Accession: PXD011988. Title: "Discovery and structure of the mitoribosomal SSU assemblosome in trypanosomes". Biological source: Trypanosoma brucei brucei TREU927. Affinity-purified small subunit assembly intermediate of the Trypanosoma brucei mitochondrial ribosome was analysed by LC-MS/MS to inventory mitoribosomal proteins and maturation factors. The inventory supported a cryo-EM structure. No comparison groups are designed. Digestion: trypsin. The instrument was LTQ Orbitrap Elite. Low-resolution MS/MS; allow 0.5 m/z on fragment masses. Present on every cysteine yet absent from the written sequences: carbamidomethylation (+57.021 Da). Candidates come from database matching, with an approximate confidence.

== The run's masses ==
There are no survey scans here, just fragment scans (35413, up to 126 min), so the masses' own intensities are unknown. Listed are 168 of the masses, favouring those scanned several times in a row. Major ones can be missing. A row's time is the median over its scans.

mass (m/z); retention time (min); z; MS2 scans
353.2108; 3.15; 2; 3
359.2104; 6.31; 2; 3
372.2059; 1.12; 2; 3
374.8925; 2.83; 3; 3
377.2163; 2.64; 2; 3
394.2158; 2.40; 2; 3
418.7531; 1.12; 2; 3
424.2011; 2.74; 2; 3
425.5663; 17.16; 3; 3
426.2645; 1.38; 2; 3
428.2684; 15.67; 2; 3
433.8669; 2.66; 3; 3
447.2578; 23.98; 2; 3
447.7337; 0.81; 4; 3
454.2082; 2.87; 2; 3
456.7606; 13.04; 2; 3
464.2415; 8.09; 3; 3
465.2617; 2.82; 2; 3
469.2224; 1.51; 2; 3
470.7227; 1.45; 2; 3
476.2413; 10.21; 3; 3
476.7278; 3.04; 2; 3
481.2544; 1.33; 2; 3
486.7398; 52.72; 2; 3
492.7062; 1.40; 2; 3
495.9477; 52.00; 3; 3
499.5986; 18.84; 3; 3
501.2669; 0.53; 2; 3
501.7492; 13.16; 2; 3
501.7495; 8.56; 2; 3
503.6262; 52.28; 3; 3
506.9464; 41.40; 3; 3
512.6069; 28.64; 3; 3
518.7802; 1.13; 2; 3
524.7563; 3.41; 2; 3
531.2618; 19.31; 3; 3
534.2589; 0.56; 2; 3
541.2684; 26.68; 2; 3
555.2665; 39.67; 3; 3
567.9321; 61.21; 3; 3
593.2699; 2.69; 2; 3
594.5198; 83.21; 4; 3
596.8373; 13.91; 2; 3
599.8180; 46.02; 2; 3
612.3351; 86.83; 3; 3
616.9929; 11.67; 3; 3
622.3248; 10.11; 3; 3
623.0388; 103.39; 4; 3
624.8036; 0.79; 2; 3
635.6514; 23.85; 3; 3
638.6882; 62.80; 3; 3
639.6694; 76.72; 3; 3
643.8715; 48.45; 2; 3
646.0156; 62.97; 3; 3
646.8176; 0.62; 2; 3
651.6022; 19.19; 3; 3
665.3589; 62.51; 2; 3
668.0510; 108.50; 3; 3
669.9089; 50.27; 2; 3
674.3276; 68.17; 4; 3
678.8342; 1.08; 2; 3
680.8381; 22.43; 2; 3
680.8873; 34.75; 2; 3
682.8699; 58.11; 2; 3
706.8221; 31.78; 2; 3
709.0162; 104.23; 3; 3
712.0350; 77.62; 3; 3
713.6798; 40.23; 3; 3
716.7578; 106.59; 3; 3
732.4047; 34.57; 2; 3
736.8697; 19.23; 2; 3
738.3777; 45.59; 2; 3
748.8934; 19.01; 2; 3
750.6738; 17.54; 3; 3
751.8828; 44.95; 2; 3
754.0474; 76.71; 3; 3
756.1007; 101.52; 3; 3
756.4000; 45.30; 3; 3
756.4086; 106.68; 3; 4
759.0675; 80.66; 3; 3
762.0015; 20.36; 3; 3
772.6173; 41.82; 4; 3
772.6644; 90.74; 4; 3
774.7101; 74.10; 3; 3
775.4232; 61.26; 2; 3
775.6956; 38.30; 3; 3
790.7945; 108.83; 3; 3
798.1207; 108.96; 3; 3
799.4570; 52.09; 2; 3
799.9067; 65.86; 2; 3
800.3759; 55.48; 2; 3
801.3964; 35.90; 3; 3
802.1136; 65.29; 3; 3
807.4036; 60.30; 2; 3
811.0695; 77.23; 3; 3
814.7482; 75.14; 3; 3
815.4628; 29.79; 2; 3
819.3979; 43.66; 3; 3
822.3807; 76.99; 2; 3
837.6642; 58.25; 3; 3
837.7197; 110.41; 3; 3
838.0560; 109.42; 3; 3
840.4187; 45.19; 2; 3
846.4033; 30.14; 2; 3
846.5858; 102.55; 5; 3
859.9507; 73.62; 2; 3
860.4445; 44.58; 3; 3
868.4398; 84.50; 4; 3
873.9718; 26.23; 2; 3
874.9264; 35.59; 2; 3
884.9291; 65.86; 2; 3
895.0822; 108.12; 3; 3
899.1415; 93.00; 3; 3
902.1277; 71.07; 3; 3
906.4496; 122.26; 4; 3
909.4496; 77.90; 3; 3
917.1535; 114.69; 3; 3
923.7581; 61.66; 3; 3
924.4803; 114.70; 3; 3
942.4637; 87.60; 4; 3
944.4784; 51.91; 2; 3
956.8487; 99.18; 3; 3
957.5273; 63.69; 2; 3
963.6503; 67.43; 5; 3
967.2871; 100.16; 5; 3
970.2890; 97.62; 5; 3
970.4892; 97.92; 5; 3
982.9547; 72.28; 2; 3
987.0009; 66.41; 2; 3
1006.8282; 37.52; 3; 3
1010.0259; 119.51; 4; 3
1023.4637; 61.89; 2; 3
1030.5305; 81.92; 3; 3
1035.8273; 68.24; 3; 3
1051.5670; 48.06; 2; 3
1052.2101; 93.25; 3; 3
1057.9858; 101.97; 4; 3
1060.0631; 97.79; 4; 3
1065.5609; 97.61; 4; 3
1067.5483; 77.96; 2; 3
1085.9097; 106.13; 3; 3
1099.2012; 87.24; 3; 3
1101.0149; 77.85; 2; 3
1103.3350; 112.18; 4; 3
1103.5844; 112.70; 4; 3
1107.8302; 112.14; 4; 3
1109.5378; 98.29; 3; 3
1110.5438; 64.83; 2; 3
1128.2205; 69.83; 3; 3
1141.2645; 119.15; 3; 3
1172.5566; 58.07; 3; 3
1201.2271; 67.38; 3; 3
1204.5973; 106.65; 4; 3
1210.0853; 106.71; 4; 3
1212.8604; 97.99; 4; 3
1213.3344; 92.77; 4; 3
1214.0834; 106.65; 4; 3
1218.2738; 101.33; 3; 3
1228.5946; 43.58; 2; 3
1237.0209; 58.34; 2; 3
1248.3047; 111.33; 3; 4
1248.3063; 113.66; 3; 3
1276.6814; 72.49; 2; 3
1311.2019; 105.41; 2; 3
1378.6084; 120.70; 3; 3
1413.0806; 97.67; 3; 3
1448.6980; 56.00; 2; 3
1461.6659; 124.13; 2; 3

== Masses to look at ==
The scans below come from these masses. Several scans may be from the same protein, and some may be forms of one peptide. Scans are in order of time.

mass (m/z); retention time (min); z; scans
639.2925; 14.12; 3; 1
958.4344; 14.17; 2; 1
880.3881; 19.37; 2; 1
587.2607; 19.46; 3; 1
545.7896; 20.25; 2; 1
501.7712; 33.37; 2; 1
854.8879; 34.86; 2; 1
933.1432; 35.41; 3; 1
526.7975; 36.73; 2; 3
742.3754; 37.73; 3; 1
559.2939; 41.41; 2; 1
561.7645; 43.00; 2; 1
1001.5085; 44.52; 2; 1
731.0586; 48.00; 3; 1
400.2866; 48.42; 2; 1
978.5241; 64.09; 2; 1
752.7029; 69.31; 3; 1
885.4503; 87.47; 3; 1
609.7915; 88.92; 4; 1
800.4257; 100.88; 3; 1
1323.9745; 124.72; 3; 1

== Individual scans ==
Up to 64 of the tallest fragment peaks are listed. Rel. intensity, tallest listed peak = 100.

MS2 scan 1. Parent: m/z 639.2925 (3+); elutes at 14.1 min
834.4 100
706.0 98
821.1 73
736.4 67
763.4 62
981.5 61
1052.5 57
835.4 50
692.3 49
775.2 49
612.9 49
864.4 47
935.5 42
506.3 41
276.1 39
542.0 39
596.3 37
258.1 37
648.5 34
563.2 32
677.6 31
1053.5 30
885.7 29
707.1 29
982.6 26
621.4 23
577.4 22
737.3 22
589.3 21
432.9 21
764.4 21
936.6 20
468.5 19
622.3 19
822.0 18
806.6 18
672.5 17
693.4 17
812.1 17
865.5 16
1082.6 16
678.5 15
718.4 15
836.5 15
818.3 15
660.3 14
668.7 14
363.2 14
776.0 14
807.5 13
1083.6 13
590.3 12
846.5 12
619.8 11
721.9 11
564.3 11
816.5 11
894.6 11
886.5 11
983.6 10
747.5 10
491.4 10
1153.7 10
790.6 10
Best hit: RGYADEAAFAKDDTEEK (confident)
Source protein: Uncharacterized protein (Tb10.70.3840, Q38BP1)
Ions assigned:
b_8 834.4
b_13²⁺ 706.0
b_15²⁺ 821.1
y_6 736.4
b_7 763.4
b_9 981.5
b_10 1052.5
b_8+i 835.4
b_6 692.3
y_11²⁺ 612.9
y_7 864.4
y_8 935.5
y_4 506.3
y_2 276.1
y_9²⁺ 542.0
b_12²⁺ 648.5
b_5 563.2
y_12²⁺ 677.6
b_10+i 1053.5
b_16²⁺ 885.7
b_9+i 982.6
y_5 621.4
y_10²⁺ 577.4
y_6+i 737.3
y_7²⁺ or b_12³⁺ 432.9
b_7+i 764.4
y_8+i 936.6
y_8²⁺ 468.5
b_6+i 693.4
b_15-H2O²⁺ 812.1
y_7+i 865.5
y_9 1082.6
y_6-H2O 718.4
y_9+i 1083.6
y_7-H2O 846.5
b_5+i 564.3
b_14-H2O²⁺ 747.5
b_9²⁺ 491.4
y_10 1153.7

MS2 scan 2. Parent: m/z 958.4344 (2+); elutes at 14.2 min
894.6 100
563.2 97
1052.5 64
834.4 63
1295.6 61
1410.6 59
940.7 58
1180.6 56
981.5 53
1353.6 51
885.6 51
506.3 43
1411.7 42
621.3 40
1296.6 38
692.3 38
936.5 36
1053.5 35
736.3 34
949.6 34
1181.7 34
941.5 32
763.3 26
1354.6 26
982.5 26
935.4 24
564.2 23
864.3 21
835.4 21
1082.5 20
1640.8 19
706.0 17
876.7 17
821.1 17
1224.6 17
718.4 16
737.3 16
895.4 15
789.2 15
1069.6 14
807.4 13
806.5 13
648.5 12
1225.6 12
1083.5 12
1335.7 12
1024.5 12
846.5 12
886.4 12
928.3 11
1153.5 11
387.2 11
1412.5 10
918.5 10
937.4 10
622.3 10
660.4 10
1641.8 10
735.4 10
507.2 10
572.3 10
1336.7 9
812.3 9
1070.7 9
Same neutral mass as scan 1, in a different charge state and at about the same time. Shared peaks include that scan's b_16²⁺, y_4, y_5, y_6, y_7, y_8, y_9 and y_10.
Best hit: RGYADEAAFAKDDTEEK (confident)
Source protein: Uncharacterized protein (Tb10.70.3840, Q38BP1)
Ions assigned:
b_5 563.2
b_10 1052.5
b_8 834.4
b_12 1295.6
b_13 1410.6
b_11 1180.6
b_9 981.5
y_12 1353.6
b_16²⁺ 885.6
y_4 506.3
b_13+i 1411.7
y_5 621.3
b_12+i 1296.6
b_6 692.3
b_10+i 1053.5
y_6 736.3
prec-H2O²⁺ 949.6
b_11+i 1181.7
b_7 763.3
y_12+i 1354.6
b_9+i 982.5
y_8 935.4
b_5+i 564.2
y_7 864.3
b_8+i 835.4
y_9 1082.5
b_15 1640.8
b_13²⁺ 706.0
b_15²⁺ 821.1
y_11 1224.6
y_6-H2O 718.4
y_6+i 737.3
b_12²⁺ 648.5
y_11+i 1225.6
y_9+i 1083.5
a_10 1024.5
y_7-H2O 846.5
y_10 1153.5
y_3-H2O 387.2
y_8-NH3 918.5
y_5+i 622.3
b_15+i 1641.8
y_4+i 507.2

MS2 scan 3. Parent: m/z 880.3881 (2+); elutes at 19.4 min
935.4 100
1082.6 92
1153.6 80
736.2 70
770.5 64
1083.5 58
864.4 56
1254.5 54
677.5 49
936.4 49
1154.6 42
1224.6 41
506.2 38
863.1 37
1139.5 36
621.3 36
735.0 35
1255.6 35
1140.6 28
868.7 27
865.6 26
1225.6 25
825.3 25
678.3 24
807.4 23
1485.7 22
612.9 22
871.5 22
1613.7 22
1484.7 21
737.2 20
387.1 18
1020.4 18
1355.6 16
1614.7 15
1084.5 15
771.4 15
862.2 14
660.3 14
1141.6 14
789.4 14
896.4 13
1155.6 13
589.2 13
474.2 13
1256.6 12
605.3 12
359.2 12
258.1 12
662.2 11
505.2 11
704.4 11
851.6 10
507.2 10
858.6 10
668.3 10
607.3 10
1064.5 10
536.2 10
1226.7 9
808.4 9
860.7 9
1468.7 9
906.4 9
Against scan 2, the neutral mass is about 156.09 Da lighter. Shared peaks include scan 2's y_4, y_5, y_6, y_7, y_8, y_9, y_10 and y_11. Shifted by that mass: that scan's b_6 to 536.2 (b_5 here), b_7 to 607.3 (b_6 here), b_8 to 678.3 (b_7 here), b_9 to 825.3 (b_8 here), b_10 to 896.4 (b_9 here).
Best hit: GYADEAAFAKDDTEEK (confident)
Source protein: Uncharacterized protein (Tb10.70.3840, Q38BP1)
Ions assigned:
y_8 935.4
y_9 1082.6
y_10 1153.6
y_6 736.2
y_14²⁺ 770.5
y_9+i 1083.5
y_7 864.4
b_12 1254.5
y_12²⁺ 677.5
y_8+i 936.4
y_10+i 1154.6
y_11 1224.6
y_4 506.2
b_11 1139.5
y_5 621.3
y_13²⁺ 735.0
b_12+i 1255.6
b_11+i 1140.6
y_11+i 1225.6
b_8 825.3
b_7 678.3
b_8-H2O or b_15²⁺ 807.4
b_14+i 1485.7
y_11²⁺ 612.9
prec-H2O²⁺ 871.5
b_15 1613.7
b_14 1484.7
y_6+i 737.2
y_3-H2O 387.1
b_13 1355.6
b_15+i 1614.7
b_7-H2O 660.3
b_9 896.4
b_6-H2O 589.2
y_2-H2O 258.1
y_4+i 507.2
b_6 607.3
y_9-H2O 1064.5
b_5 536.2
y_13 1468.7

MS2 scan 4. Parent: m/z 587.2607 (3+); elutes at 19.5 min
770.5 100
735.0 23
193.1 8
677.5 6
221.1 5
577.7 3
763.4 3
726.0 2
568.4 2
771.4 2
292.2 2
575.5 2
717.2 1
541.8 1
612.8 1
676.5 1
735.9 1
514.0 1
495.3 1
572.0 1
The same neutral mass as scan 3, in a different charge state and at about the same time. Shared peaks include scan 3's y_12²⁺, y_13²⁺ and y_14²⁺.
Best hit: GYADEAAFAKDDTEEK (fairly confident)
Source protein: Uncharacterized protein (Tb10.70.3840, Q38BP1)
Ions assigned:
y_14²⁺ 770.5
y_13²⁺ 735.0
a_2 193.1
y_12²⁺ 677.5
b_2 221.1
y_10²⁺ 577.7
y_13-H2O²⁺ 726.0

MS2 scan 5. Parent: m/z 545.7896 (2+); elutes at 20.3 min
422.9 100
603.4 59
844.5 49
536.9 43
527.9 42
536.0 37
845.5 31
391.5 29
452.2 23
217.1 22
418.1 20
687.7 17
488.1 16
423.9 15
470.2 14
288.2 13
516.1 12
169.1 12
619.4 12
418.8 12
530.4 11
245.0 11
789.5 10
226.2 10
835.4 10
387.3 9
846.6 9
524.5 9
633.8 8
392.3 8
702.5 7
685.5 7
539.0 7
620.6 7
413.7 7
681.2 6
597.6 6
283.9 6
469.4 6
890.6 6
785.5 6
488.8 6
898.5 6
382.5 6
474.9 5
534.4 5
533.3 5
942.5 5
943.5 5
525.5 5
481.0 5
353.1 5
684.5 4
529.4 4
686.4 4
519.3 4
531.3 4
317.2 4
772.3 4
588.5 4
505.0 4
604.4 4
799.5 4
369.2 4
Best hit: EATSVSEVLR (confident)
Source protein: Uncharacterized protein (Tb03.1J15.780, Q57XV1)
Ions assigned:
y_5 603.4
prec-H2O²⁺ 536.9
b_5 488.1
b_5-H2O 470.2
y_2 288.2
y_4 516.1
y_7 789.5
y_3 387.3
y_6 702.5
y_8 890.6
b_8-H2O 785.5
b_9-H2O 898.5
y_6-H2O 684.5
y_7-NH3 772.3
y_5+i 604.4
y_3-H2O 369.2

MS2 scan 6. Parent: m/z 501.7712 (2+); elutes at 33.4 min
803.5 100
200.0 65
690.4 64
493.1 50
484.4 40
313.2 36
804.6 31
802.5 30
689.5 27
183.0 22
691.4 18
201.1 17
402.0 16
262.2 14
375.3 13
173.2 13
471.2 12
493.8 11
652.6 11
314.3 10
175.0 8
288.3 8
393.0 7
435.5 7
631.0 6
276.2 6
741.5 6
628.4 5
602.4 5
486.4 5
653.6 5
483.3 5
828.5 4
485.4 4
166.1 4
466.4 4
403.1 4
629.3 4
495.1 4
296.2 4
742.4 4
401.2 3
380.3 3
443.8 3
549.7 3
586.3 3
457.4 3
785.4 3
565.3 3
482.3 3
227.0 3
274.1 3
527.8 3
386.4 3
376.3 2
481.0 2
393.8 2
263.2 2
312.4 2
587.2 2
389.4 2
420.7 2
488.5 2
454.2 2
Best hit: AQLWELSR (confident)
Source protein: Uncharacterized protein (Tb10.70.3840, Q38BP1)
Ions assigned:
y_6 803.5
b_2 200.0
y_5 690.4
prec-H2O²⁺ 493.1
b_3 313.2
y_6+i 804.6
b_2-NH3 183.0
y_5+i 691.4
y_2 262.2
y_3 375.3
y_1 175.0
b_6 741.5
b_5 628.4
y_4-H2O 486.4
b_7 828.5
b_3-NH3 296.2
b_6+i 742.4
y_6-H2O 785.4
b_4-NH3 482.3
y_3+i 376.3

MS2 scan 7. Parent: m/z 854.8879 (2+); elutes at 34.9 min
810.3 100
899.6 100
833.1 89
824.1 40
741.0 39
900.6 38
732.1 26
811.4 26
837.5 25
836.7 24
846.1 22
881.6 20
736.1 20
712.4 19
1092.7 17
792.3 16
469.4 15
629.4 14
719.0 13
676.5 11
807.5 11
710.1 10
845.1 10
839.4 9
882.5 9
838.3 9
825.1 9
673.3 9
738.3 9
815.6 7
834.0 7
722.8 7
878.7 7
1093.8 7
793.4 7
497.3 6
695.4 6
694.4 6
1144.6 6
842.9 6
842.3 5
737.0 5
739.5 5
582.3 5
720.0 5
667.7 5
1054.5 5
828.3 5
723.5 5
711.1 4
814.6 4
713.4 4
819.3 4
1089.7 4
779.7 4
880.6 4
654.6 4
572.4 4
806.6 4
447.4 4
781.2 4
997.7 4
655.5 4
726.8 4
Best hit: unknown

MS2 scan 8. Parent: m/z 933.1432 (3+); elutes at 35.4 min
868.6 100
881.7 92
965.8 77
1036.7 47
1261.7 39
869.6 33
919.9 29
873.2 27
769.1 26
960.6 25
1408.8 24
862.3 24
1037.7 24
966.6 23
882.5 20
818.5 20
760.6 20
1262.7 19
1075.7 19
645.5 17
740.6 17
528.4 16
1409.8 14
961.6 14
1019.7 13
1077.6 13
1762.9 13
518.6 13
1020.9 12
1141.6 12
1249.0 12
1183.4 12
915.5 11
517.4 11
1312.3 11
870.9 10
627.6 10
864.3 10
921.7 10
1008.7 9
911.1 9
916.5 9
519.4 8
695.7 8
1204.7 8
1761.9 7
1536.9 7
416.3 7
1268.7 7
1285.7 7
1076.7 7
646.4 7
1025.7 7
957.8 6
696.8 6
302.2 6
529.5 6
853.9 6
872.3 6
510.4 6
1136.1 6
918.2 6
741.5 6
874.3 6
Best hit: KRQDVLQPAPQQFGEDSLDQTIQR (confident)
Source protein: Uncharacterized protein (Tb03.1J15.780, Q57XV1)
Ions assigned:
b_7 868.6
y_15²⁺ 881.7
y_17²⁺ 965.8
b_9 1036.7
y_11 1261.7
b_7+i 869.6
b_16²⁺ 919.9
y_13²⁺ or b_13²⁺ 769.1
y_8 960.6
y_12 1408.8
b_15²⁺ 862.3
b_9+i 1037.7
y_11+i 1262.7
y_9 1075.7
y_5 645.5
b_6 740.6
b_4 528.4
y_12+i 1409.8
y_8+i 961.6
b_18²⁺ 1019.7
y_4 517.4
b_23²⁺ 1312.3
b_5 or y_5-H2O 627.6
a_9 1008.7
b_12²⁺ 695.7
y_10 1204.7
y_15 1761.9
y_3 416.3
y_9+i 1076.7
y_5+i 646.4
b_4+i 529.5
b_4-H2O 510.4
b_6+i 741.5

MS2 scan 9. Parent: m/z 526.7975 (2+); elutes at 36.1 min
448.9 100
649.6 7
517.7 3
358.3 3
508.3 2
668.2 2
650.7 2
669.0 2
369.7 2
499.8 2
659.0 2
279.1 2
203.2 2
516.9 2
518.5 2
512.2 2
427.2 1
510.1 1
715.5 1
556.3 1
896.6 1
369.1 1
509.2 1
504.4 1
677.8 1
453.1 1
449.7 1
Best hit: no reliable match

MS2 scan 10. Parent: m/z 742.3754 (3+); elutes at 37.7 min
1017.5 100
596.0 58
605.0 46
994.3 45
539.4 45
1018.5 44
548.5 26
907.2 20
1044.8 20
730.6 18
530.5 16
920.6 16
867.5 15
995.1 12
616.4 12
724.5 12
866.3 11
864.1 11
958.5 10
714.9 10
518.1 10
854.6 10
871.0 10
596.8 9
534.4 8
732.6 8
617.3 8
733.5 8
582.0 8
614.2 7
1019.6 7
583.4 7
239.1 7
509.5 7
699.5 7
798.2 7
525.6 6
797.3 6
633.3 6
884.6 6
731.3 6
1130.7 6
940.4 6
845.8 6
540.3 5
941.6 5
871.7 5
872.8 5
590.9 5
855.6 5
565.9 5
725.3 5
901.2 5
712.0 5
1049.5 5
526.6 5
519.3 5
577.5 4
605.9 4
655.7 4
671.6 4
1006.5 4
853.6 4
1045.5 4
Best hit: HTFVFPAASHLPSSIDAASNR (confident)
Source protein: Uncharacterized protein (Tb03.1J15.780, Q57XV1)
Ions assigned:
y_10 1017.5
b_11-H2O²⁺ 596.0
b_11²⁺ 605.0
y_19²⁺ 994.3
b_10-H2O²⁺ 539.4
y_10+i 1018.5
b_10²⁺ 548.5
y_20²⁺ 1044.8
y_18²⁺ or y_9 920.6
y_6-NH3 616.4
b_9 958.5
y_5 518.1
b_16²⁺ 854.6
y_17²⁺ 871.0
b_2 239.1
y_10²⁺ 509.5
y_6 633.3
y_11 1130.7
b_9-H2O 940.4
y_11²⁺ 565.9

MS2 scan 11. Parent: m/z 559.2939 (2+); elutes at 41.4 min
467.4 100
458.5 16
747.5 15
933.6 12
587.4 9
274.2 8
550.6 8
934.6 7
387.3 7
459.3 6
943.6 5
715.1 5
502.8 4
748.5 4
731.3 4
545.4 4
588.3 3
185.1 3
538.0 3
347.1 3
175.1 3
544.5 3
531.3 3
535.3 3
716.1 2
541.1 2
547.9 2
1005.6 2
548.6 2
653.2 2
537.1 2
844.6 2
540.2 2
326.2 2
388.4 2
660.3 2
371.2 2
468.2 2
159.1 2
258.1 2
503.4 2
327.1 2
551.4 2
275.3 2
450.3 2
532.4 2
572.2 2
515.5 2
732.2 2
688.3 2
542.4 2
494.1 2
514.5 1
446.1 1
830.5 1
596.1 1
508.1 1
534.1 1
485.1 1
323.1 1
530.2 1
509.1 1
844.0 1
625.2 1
Best hit: LAWCEALVR (confident)
Source protein: Uncharacterized protein (Tb03.1J15.780, Q57XV1)
Ions assigned:
y_7²⁺ 467.4
y_7-H2O²⁺ or y_4 458.5
y_6 747.5
y_7 933.6
y_5 587.4
y_2 274.2
y_7+i 934.6
y_3 387.3
b_8 943.6
y_8²⁺ 502.8
y_6+i 748.5
b_6 731.3
y_5+i 588.3
b_2 185.1
y_1 175.1
b_4 531.3
b_7 844.6
y_3+i 388.4
b_5 660.3
b_3 371.2
b_6+i 732.2

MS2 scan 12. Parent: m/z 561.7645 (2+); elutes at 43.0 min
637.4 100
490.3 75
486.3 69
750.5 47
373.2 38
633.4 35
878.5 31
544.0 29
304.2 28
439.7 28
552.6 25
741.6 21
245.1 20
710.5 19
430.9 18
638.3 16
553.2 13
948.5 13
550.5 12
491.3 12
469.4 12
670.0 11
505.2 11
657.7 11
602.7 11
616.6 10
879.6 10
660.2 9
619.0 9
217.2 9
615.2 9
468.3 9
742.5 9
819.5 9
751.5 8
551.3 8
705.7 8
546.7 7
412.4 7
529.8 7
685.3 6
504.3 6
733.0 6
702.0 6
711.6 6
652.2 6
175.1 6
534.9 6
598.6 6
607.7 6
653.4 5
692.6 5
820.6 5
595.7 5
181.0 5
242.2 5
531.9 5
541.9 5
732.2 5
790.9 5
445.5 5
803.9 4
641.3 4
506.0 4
Best hit: DEQLFWER (confident)
Source protein: Uncharacterized protein (Tb10.70.3840, Q38BP1)
Ions assigned:
y_4 637.4
y_3 490.3
b_4 486.3
y_5 750.5
b_3 373.2
b_5 633.4
y_6 878.5
y_2 304.2
y_6²⁺ 439.7
b_2 245.1
y_6-H2O²⁺ 430.9
y_4+i 638.3
b_7 948.5
y_3+i 491.3
y_6+i 879.6
a_2 217.2
b_5-H2O 615.2
b_4-H2O 468.3
b_6 819.5
y_5+i 751.5
y_7²⁺ 504.3
y_1 175.1
b_6+i 820.6

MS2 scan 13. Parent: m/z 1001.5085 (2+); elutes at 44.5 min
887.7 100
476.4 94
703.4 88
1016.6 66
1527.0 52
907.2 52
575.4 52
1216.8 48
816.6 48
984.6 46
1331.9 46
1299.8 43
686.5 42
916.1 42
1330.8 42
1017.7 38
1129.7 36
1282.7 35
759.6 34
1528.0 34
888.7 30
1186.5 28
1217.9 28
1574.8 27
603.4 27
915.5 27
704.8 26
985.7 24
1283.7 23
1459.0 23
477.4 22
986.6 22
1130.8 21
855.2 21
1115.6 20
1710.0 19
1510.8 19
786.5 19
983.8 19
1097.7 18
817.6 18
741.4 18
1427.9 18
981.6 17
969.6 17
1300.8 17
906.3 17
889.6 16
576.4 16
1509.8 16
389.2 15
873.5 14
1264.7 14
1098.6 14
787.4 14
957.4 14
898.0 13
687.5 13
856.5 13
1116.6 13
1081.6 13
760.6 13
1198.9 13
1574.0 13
Best hit: TAQQDQNSLEALQVSIEK (confident)
Source protein: Uncharacterized protein (Tb03.1J15.780, Q57XV1)
Ions assigned:
y_8 887.7
y_4 476.4
y_6 703.4
y_9 1016.6
b_14 1527.0
y_5 575.4
y_11 1216.8
y_7 816.6
b_12 1299.8
y_12 1330.8
y_9+i 1017.7
y_10 1129.7
b_12-NH3 1282.7
b_14+i 1528.0
y_8+i 888.7
b_11 1186.5
y_11+i 1217.9
b_12-NH3+i 1283.7
y_13 1459.0
y_4+i 477.4
y_10+i 1130.8
b_10 1115.6
b_16-NH3 1710.0
b_7 786.5
b_10-H2O 1097.7
y_7+i 817.6
b_13 1427.9
b_9-NH3 969.6
b_12+i 1300.8
y_5+i 576.4
b_14-NH3 1509.8
y_3 389.2
b_8 873.5
b_8-NH3 856.5
b_10+i 1116.6
y_14 1574.0

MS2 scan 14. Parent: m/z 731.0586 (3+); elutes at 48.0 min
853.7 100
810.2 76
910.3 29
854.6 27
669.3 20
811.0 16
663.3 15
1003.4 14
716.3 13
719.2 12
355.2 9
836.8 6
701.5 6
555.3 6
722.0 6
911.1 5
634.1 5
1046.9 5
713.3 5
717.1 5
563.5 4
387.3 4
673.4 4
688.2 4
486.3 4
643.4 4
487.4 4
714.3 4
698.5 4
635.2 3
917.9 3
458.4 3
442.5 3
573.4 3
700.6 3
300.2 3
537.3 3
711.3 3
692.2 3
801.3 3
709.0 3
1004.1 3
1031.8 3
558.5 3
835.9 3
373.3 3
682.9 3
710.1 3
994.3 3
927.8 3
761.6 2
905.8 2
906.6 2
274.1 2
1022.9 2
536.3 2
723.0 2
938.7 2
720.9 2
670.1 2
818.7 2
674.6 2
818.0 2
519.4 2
Best hit: VSWLSPALASHQQLDAGIAAR (confident)
Source protein: Uncharacterized protein (Tb03.1J15.780, Q57XV1)
Ions assigned:
y_17²⁺ 853.7
y_16²⁺ 810.2
y_18²⁺ 910.3
y_13²⁺ or y_19³⁺ 669.3
y_19-H2O³⁺ 663.3
y_19²⁺ 1003.4
b_3-H2O 355.2
y_12²⁺ 634.1
y_7 673.4
b_4 486.3
b_5 573.4
y_6 558.5
b_3 373.3
y_15²⁺ 761.6
y_7+i 674.6

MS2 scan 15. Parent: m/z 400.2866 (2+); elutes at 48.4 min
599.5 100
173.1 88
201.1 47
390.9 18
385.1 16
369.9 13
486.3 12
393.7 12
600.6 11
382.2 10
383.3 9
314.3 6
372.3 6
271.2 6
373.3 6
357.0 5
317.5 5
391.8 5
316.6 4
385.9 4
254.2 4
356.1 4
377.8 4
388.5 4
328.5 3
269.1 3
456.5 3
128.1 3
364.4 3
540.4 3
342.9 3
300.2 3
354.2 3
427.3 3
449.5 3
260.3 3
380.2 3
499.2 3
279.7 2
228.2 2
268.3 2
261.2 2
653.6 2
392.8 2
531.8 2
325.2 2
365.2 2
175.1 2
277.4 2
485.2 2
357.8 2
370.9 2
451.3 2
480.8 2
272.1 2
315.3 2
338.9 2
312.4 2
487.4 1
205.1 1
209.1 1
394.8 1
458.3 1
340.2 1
Best hit: SLLLLLK (fairly confident)
Source protein: Uncharacterized protein (Tb03.1J15.780, Q57XV1)
Ions assigned:
y_5 599.5
a_2 173.1
b_2 201.1
y_4 486.3
y_5+i 600.6
b_3 314.3
y_3 373.3
b_5 540.4
b_4 427.3
y_2 260.3
y_4+i 487.4

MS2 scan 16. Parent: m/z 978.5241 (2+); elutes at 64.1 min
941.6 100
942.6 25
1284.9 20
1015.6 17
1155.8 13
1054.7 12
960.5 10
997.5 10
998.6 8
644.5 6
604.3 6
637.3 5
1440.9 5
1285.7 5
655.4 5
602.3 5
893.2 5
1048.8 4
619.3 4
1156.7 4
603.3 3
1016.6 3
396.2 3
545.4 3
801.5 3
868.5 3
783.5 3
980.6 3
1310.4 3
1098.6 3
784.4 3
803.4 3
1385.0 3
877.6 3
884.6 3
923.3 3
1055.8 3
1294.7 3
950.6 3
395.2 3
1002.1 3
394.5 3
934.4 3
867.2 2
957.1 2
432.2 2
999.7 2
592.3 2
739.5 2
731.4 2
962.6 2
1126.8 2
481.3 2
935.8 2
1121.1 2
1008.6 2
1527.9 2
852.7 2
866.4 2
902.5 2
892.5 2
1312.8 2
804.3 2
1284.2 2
Best hit: GNLGSSGVETIPSIVLDAAR (confident)
Source protein: Uncharacterized protein (Tb03.1J15.780, Q57XV1)
Ions assigned:
y_9 941.6
y_9+i 942.6
y_12 1284.9
b_11 1015.6
y_11 1155.8
y_10 1054.7
b_11-H2O 997.5
y_14 1440.9
y_12+i 1285.7
b_8-NH3 655.4
y_18²⁺ 893.2
y_11+i 1156.7
b_11+i 1016.6
b_9 801.5
b_9-H2O 783.5
y_10+i 1055.8
b_14-H2O 1294.7
y_7-H2O 739.5
y_15 1527.9
b_10 902.5
b_14 1312.8

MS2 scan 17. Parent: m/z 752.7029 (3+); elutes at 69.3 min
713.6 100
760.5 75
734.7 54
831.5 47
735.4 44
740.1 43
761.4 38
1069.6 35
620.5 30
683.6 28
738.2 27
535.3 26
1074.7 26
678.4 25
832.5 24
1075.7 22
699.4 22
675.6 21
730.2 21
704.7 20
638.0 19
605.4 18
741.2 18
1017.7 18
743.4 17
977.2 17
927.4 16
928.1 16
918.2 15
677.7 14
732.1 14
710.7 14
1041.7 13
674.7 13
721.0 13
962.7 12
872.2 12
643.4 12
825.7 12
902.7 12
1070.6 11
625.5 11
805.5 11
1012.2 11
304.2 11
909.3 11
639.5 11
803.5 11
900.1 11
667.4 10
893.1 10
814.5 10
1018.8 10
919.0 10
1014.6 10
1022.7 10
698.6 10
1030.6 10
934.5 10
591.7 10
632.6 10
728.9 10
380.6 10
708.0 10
Best hit: HSQMFFAGYIGDAAPFLVER (confident)
Source protein: Uncharacterized protein (Tb03.1J15.780, Q57XV1)
Ions assigned:
b_13²⁺ 713.6
y_6 760.5
y_7 831.5
y_14²⁺ 740.1
y_6+i 761.4
b_9 1069.6
b_11²⁺ 620.5
b_9²⁺ 535.3
y_10 1074.7
y_7+i 832.5
y_10+i 1075.7
y_9 1017.7
b_18²⁺ 977.2
b_19²⁺ 1041.7
y_8 902.7
b_9+i 1070.6
y_2 304.2
y_7-NH3 814.5
y_9+i 1018.8

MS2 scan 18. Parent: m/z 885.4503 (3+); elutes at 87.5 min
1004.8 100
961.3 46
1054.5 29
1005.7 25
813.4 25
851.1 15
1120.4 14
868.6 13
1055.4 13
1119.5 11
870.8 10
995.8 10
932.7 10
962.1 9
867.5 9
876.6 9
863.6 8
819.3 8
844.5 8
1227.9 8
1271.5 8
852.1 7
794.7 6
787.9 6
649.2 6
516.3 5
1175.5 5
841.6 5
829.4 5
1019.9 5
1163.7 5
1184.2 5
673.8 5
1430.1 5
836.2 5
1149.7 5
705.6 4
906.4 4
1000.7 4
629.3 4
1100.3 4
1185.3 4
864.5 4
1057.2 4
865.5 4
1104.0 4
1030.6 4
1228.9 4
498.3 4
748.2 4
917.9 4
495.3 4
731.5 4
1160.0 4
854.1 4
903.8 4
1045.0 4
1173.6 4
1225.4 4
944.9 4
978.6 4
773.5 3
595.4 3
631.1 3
Best hit: LSSEMVSGYLQDLFQLGHITYPR (confident)
Source protein: DNA topoisomerase (Tb10.70.5940, Q38C52)
Ions assigned:
y_17²⁺ 1004.8
y_16²⁺ 961.3
y_18²⁺ 1054.5
y_14²⁺ 851.1
y_19²⁺ 1119.5
y_17-H2O²⁺ 995.8
y_15²⁺ 932.7
y_20²⁺ 1184.2
b_16²⁺ 906.4
b_6-H2O 629.3

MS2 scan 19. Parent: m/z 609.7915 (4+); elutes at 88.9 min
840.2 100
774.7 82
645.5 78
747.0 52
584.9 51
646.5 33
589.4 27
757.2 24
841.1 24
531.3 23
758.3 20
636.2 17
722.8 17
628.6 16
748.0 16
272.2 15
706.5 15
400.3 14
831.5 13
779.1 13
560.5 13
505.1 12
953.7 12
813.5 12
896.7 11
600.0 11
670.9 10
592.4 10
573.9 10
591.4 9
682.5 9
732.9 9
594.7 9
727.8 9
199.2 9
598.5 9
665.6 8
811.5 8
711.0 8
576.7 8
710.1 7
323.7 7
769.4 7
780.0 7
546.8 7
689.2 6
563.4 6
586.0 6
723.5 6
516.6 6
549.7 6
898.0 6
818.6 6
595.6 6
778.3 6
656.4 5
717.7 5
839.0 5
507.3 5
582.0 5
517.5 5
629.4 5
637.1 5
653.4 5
Best hit: RDQEGGSGIGDAEFEESVVAARR as its M+1 isotope (leaning)
Source protein: DNA topoisomerase (Tb10.70.5940, Q38C52), if the peptide is right
Ions assigned:
b_15²⁺ 774.7
b_2 272.2
b_3 400.3
y_12²⁺ 682.5
y_17³⁺ 598.5
b_8-H2O 769.4
y_6-H2O 653.4

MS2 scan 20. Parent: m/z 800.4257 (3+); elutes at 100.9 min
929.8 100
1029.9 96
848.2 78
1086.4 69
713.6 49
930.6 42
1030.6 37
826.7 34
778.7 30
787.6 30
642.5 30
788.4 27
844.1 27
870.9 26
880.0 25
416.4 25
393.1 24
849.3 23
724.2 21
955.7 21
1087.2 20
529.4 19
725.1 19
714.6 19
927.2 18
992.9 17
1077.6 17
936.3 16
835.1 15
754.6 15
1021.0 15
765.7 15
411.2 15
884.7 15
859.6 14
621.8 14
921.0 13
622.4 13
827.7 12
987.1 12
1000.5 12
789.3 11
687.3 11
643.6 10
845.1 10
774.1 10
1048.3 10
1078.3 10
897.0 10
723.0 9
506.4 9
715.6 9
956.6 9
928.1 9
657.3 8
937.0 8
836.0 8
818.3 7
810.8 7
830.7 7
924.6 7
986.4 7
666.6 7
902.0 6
Best hit: no confident match

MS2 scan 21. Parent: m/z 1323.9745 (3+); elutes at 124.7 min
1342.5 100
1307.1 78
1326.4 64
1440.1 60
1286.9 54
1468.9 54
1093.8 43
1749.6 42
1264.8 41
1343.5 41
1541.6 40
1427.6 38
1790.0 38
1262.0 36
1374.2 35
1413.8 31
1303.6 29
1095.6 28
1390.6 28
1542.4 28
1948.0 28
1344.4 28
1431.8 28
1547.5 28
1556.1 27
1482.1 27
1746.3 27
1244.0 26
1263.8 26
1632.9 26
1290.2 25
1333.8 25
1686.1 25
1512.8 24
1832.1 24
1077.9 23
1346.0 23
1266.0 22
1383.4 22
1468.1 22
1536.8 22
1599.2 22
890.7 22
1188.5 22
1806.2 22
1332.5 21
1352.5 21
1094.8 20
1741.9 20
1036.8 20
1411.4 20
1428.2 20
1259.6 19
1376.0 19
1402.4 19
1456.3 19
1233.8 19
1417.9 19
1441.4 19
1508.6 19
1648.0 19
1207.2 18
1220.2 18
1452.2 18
Best hit: unidentified

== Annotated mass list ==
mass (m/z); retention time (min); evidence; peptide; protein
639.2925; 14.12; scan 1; RGYADEAAFAKDDTEEK; Uncharacterized protein (Q38BP1)
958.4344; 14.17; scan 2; RGYADEAAFAKDDTEEK; Uncharacterized protein (Q38BP1)
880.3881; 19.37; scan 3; GYADEAAFAKDDTEEK; Uncharacterized protein (Q38BP1)
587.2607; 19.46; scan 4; GYADEAAFAKDDTEEK; Uncharacterized protein (Q38BP1)
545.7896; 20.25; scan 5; EATSVSEVLR; Tb03.1J15.780
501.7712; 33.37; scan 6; AQLWELSR; Uncharacterized protein (Q38BP1)
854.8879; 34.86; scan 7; unknown; -
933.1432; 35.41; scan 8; KRQDVLQPAPQQFGEDSLDQTIQR; Tb03.1J15.780
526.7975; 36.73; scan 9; unknown; -
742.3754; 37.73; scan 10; HTFVFPAASHLPSSIDAASNR; Tb03.1J15.780
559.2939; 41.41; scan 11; LAWCEALVR; Tb03.1J15.780
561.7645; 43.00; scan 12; DEQLFWER; Uncharacterized protein (Q38BP1)
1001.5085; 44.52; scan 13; TAQQDQNSLEALQVSIEK; Tb03.1J15.780
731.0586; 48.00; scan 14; VSWLSPALASHQQLDAGIAAR; Tb03.1J15.780
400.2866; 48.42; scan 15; SLLLLLK; Tb03.1J15.780
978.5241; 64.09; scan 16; GNLGSSGVETIPSIVLDAAR; Tb03.1J15.780
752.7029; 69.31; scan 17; HSQMFFAGYIGDAAPFLVER; Tb03.1J15.780
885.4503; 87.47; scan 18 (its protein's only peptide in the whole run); LSSEMVSGYLQDLFQLGHITYPR; DNA topoisomerase (Q38C52) (rests on one peptide)
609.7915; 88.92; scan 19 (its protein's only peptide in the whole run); RDQEGGSGIGDAEFEESVVAARR as its M+1 isotope (uncertain); DNA topoisomerase (Q38C52), if the peptide is right (rests on one peptide)
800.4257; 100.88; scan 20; unknown; -
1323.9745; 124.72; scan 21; unknown; -

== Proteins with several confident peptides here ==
- Scans 1, 2, 3, 4, 6 and 12: 4 peptides of Uncharacterized protein (Tb10.70.3840, Q38BP1). These scans cover residues 338-353 and 371-387 of its 394 residues.
- Scans 5, 8, 10, 11, 13, 14, 15, 16 and 17: 9 peptides of Uncharacterized protein (Tb03.1J15.780, Q57XV1). These scans cover residues 20-40, 112-135, 210-229, 251-260, 277-283, 350-369, 670-699 and 795-812 of its 831 residues.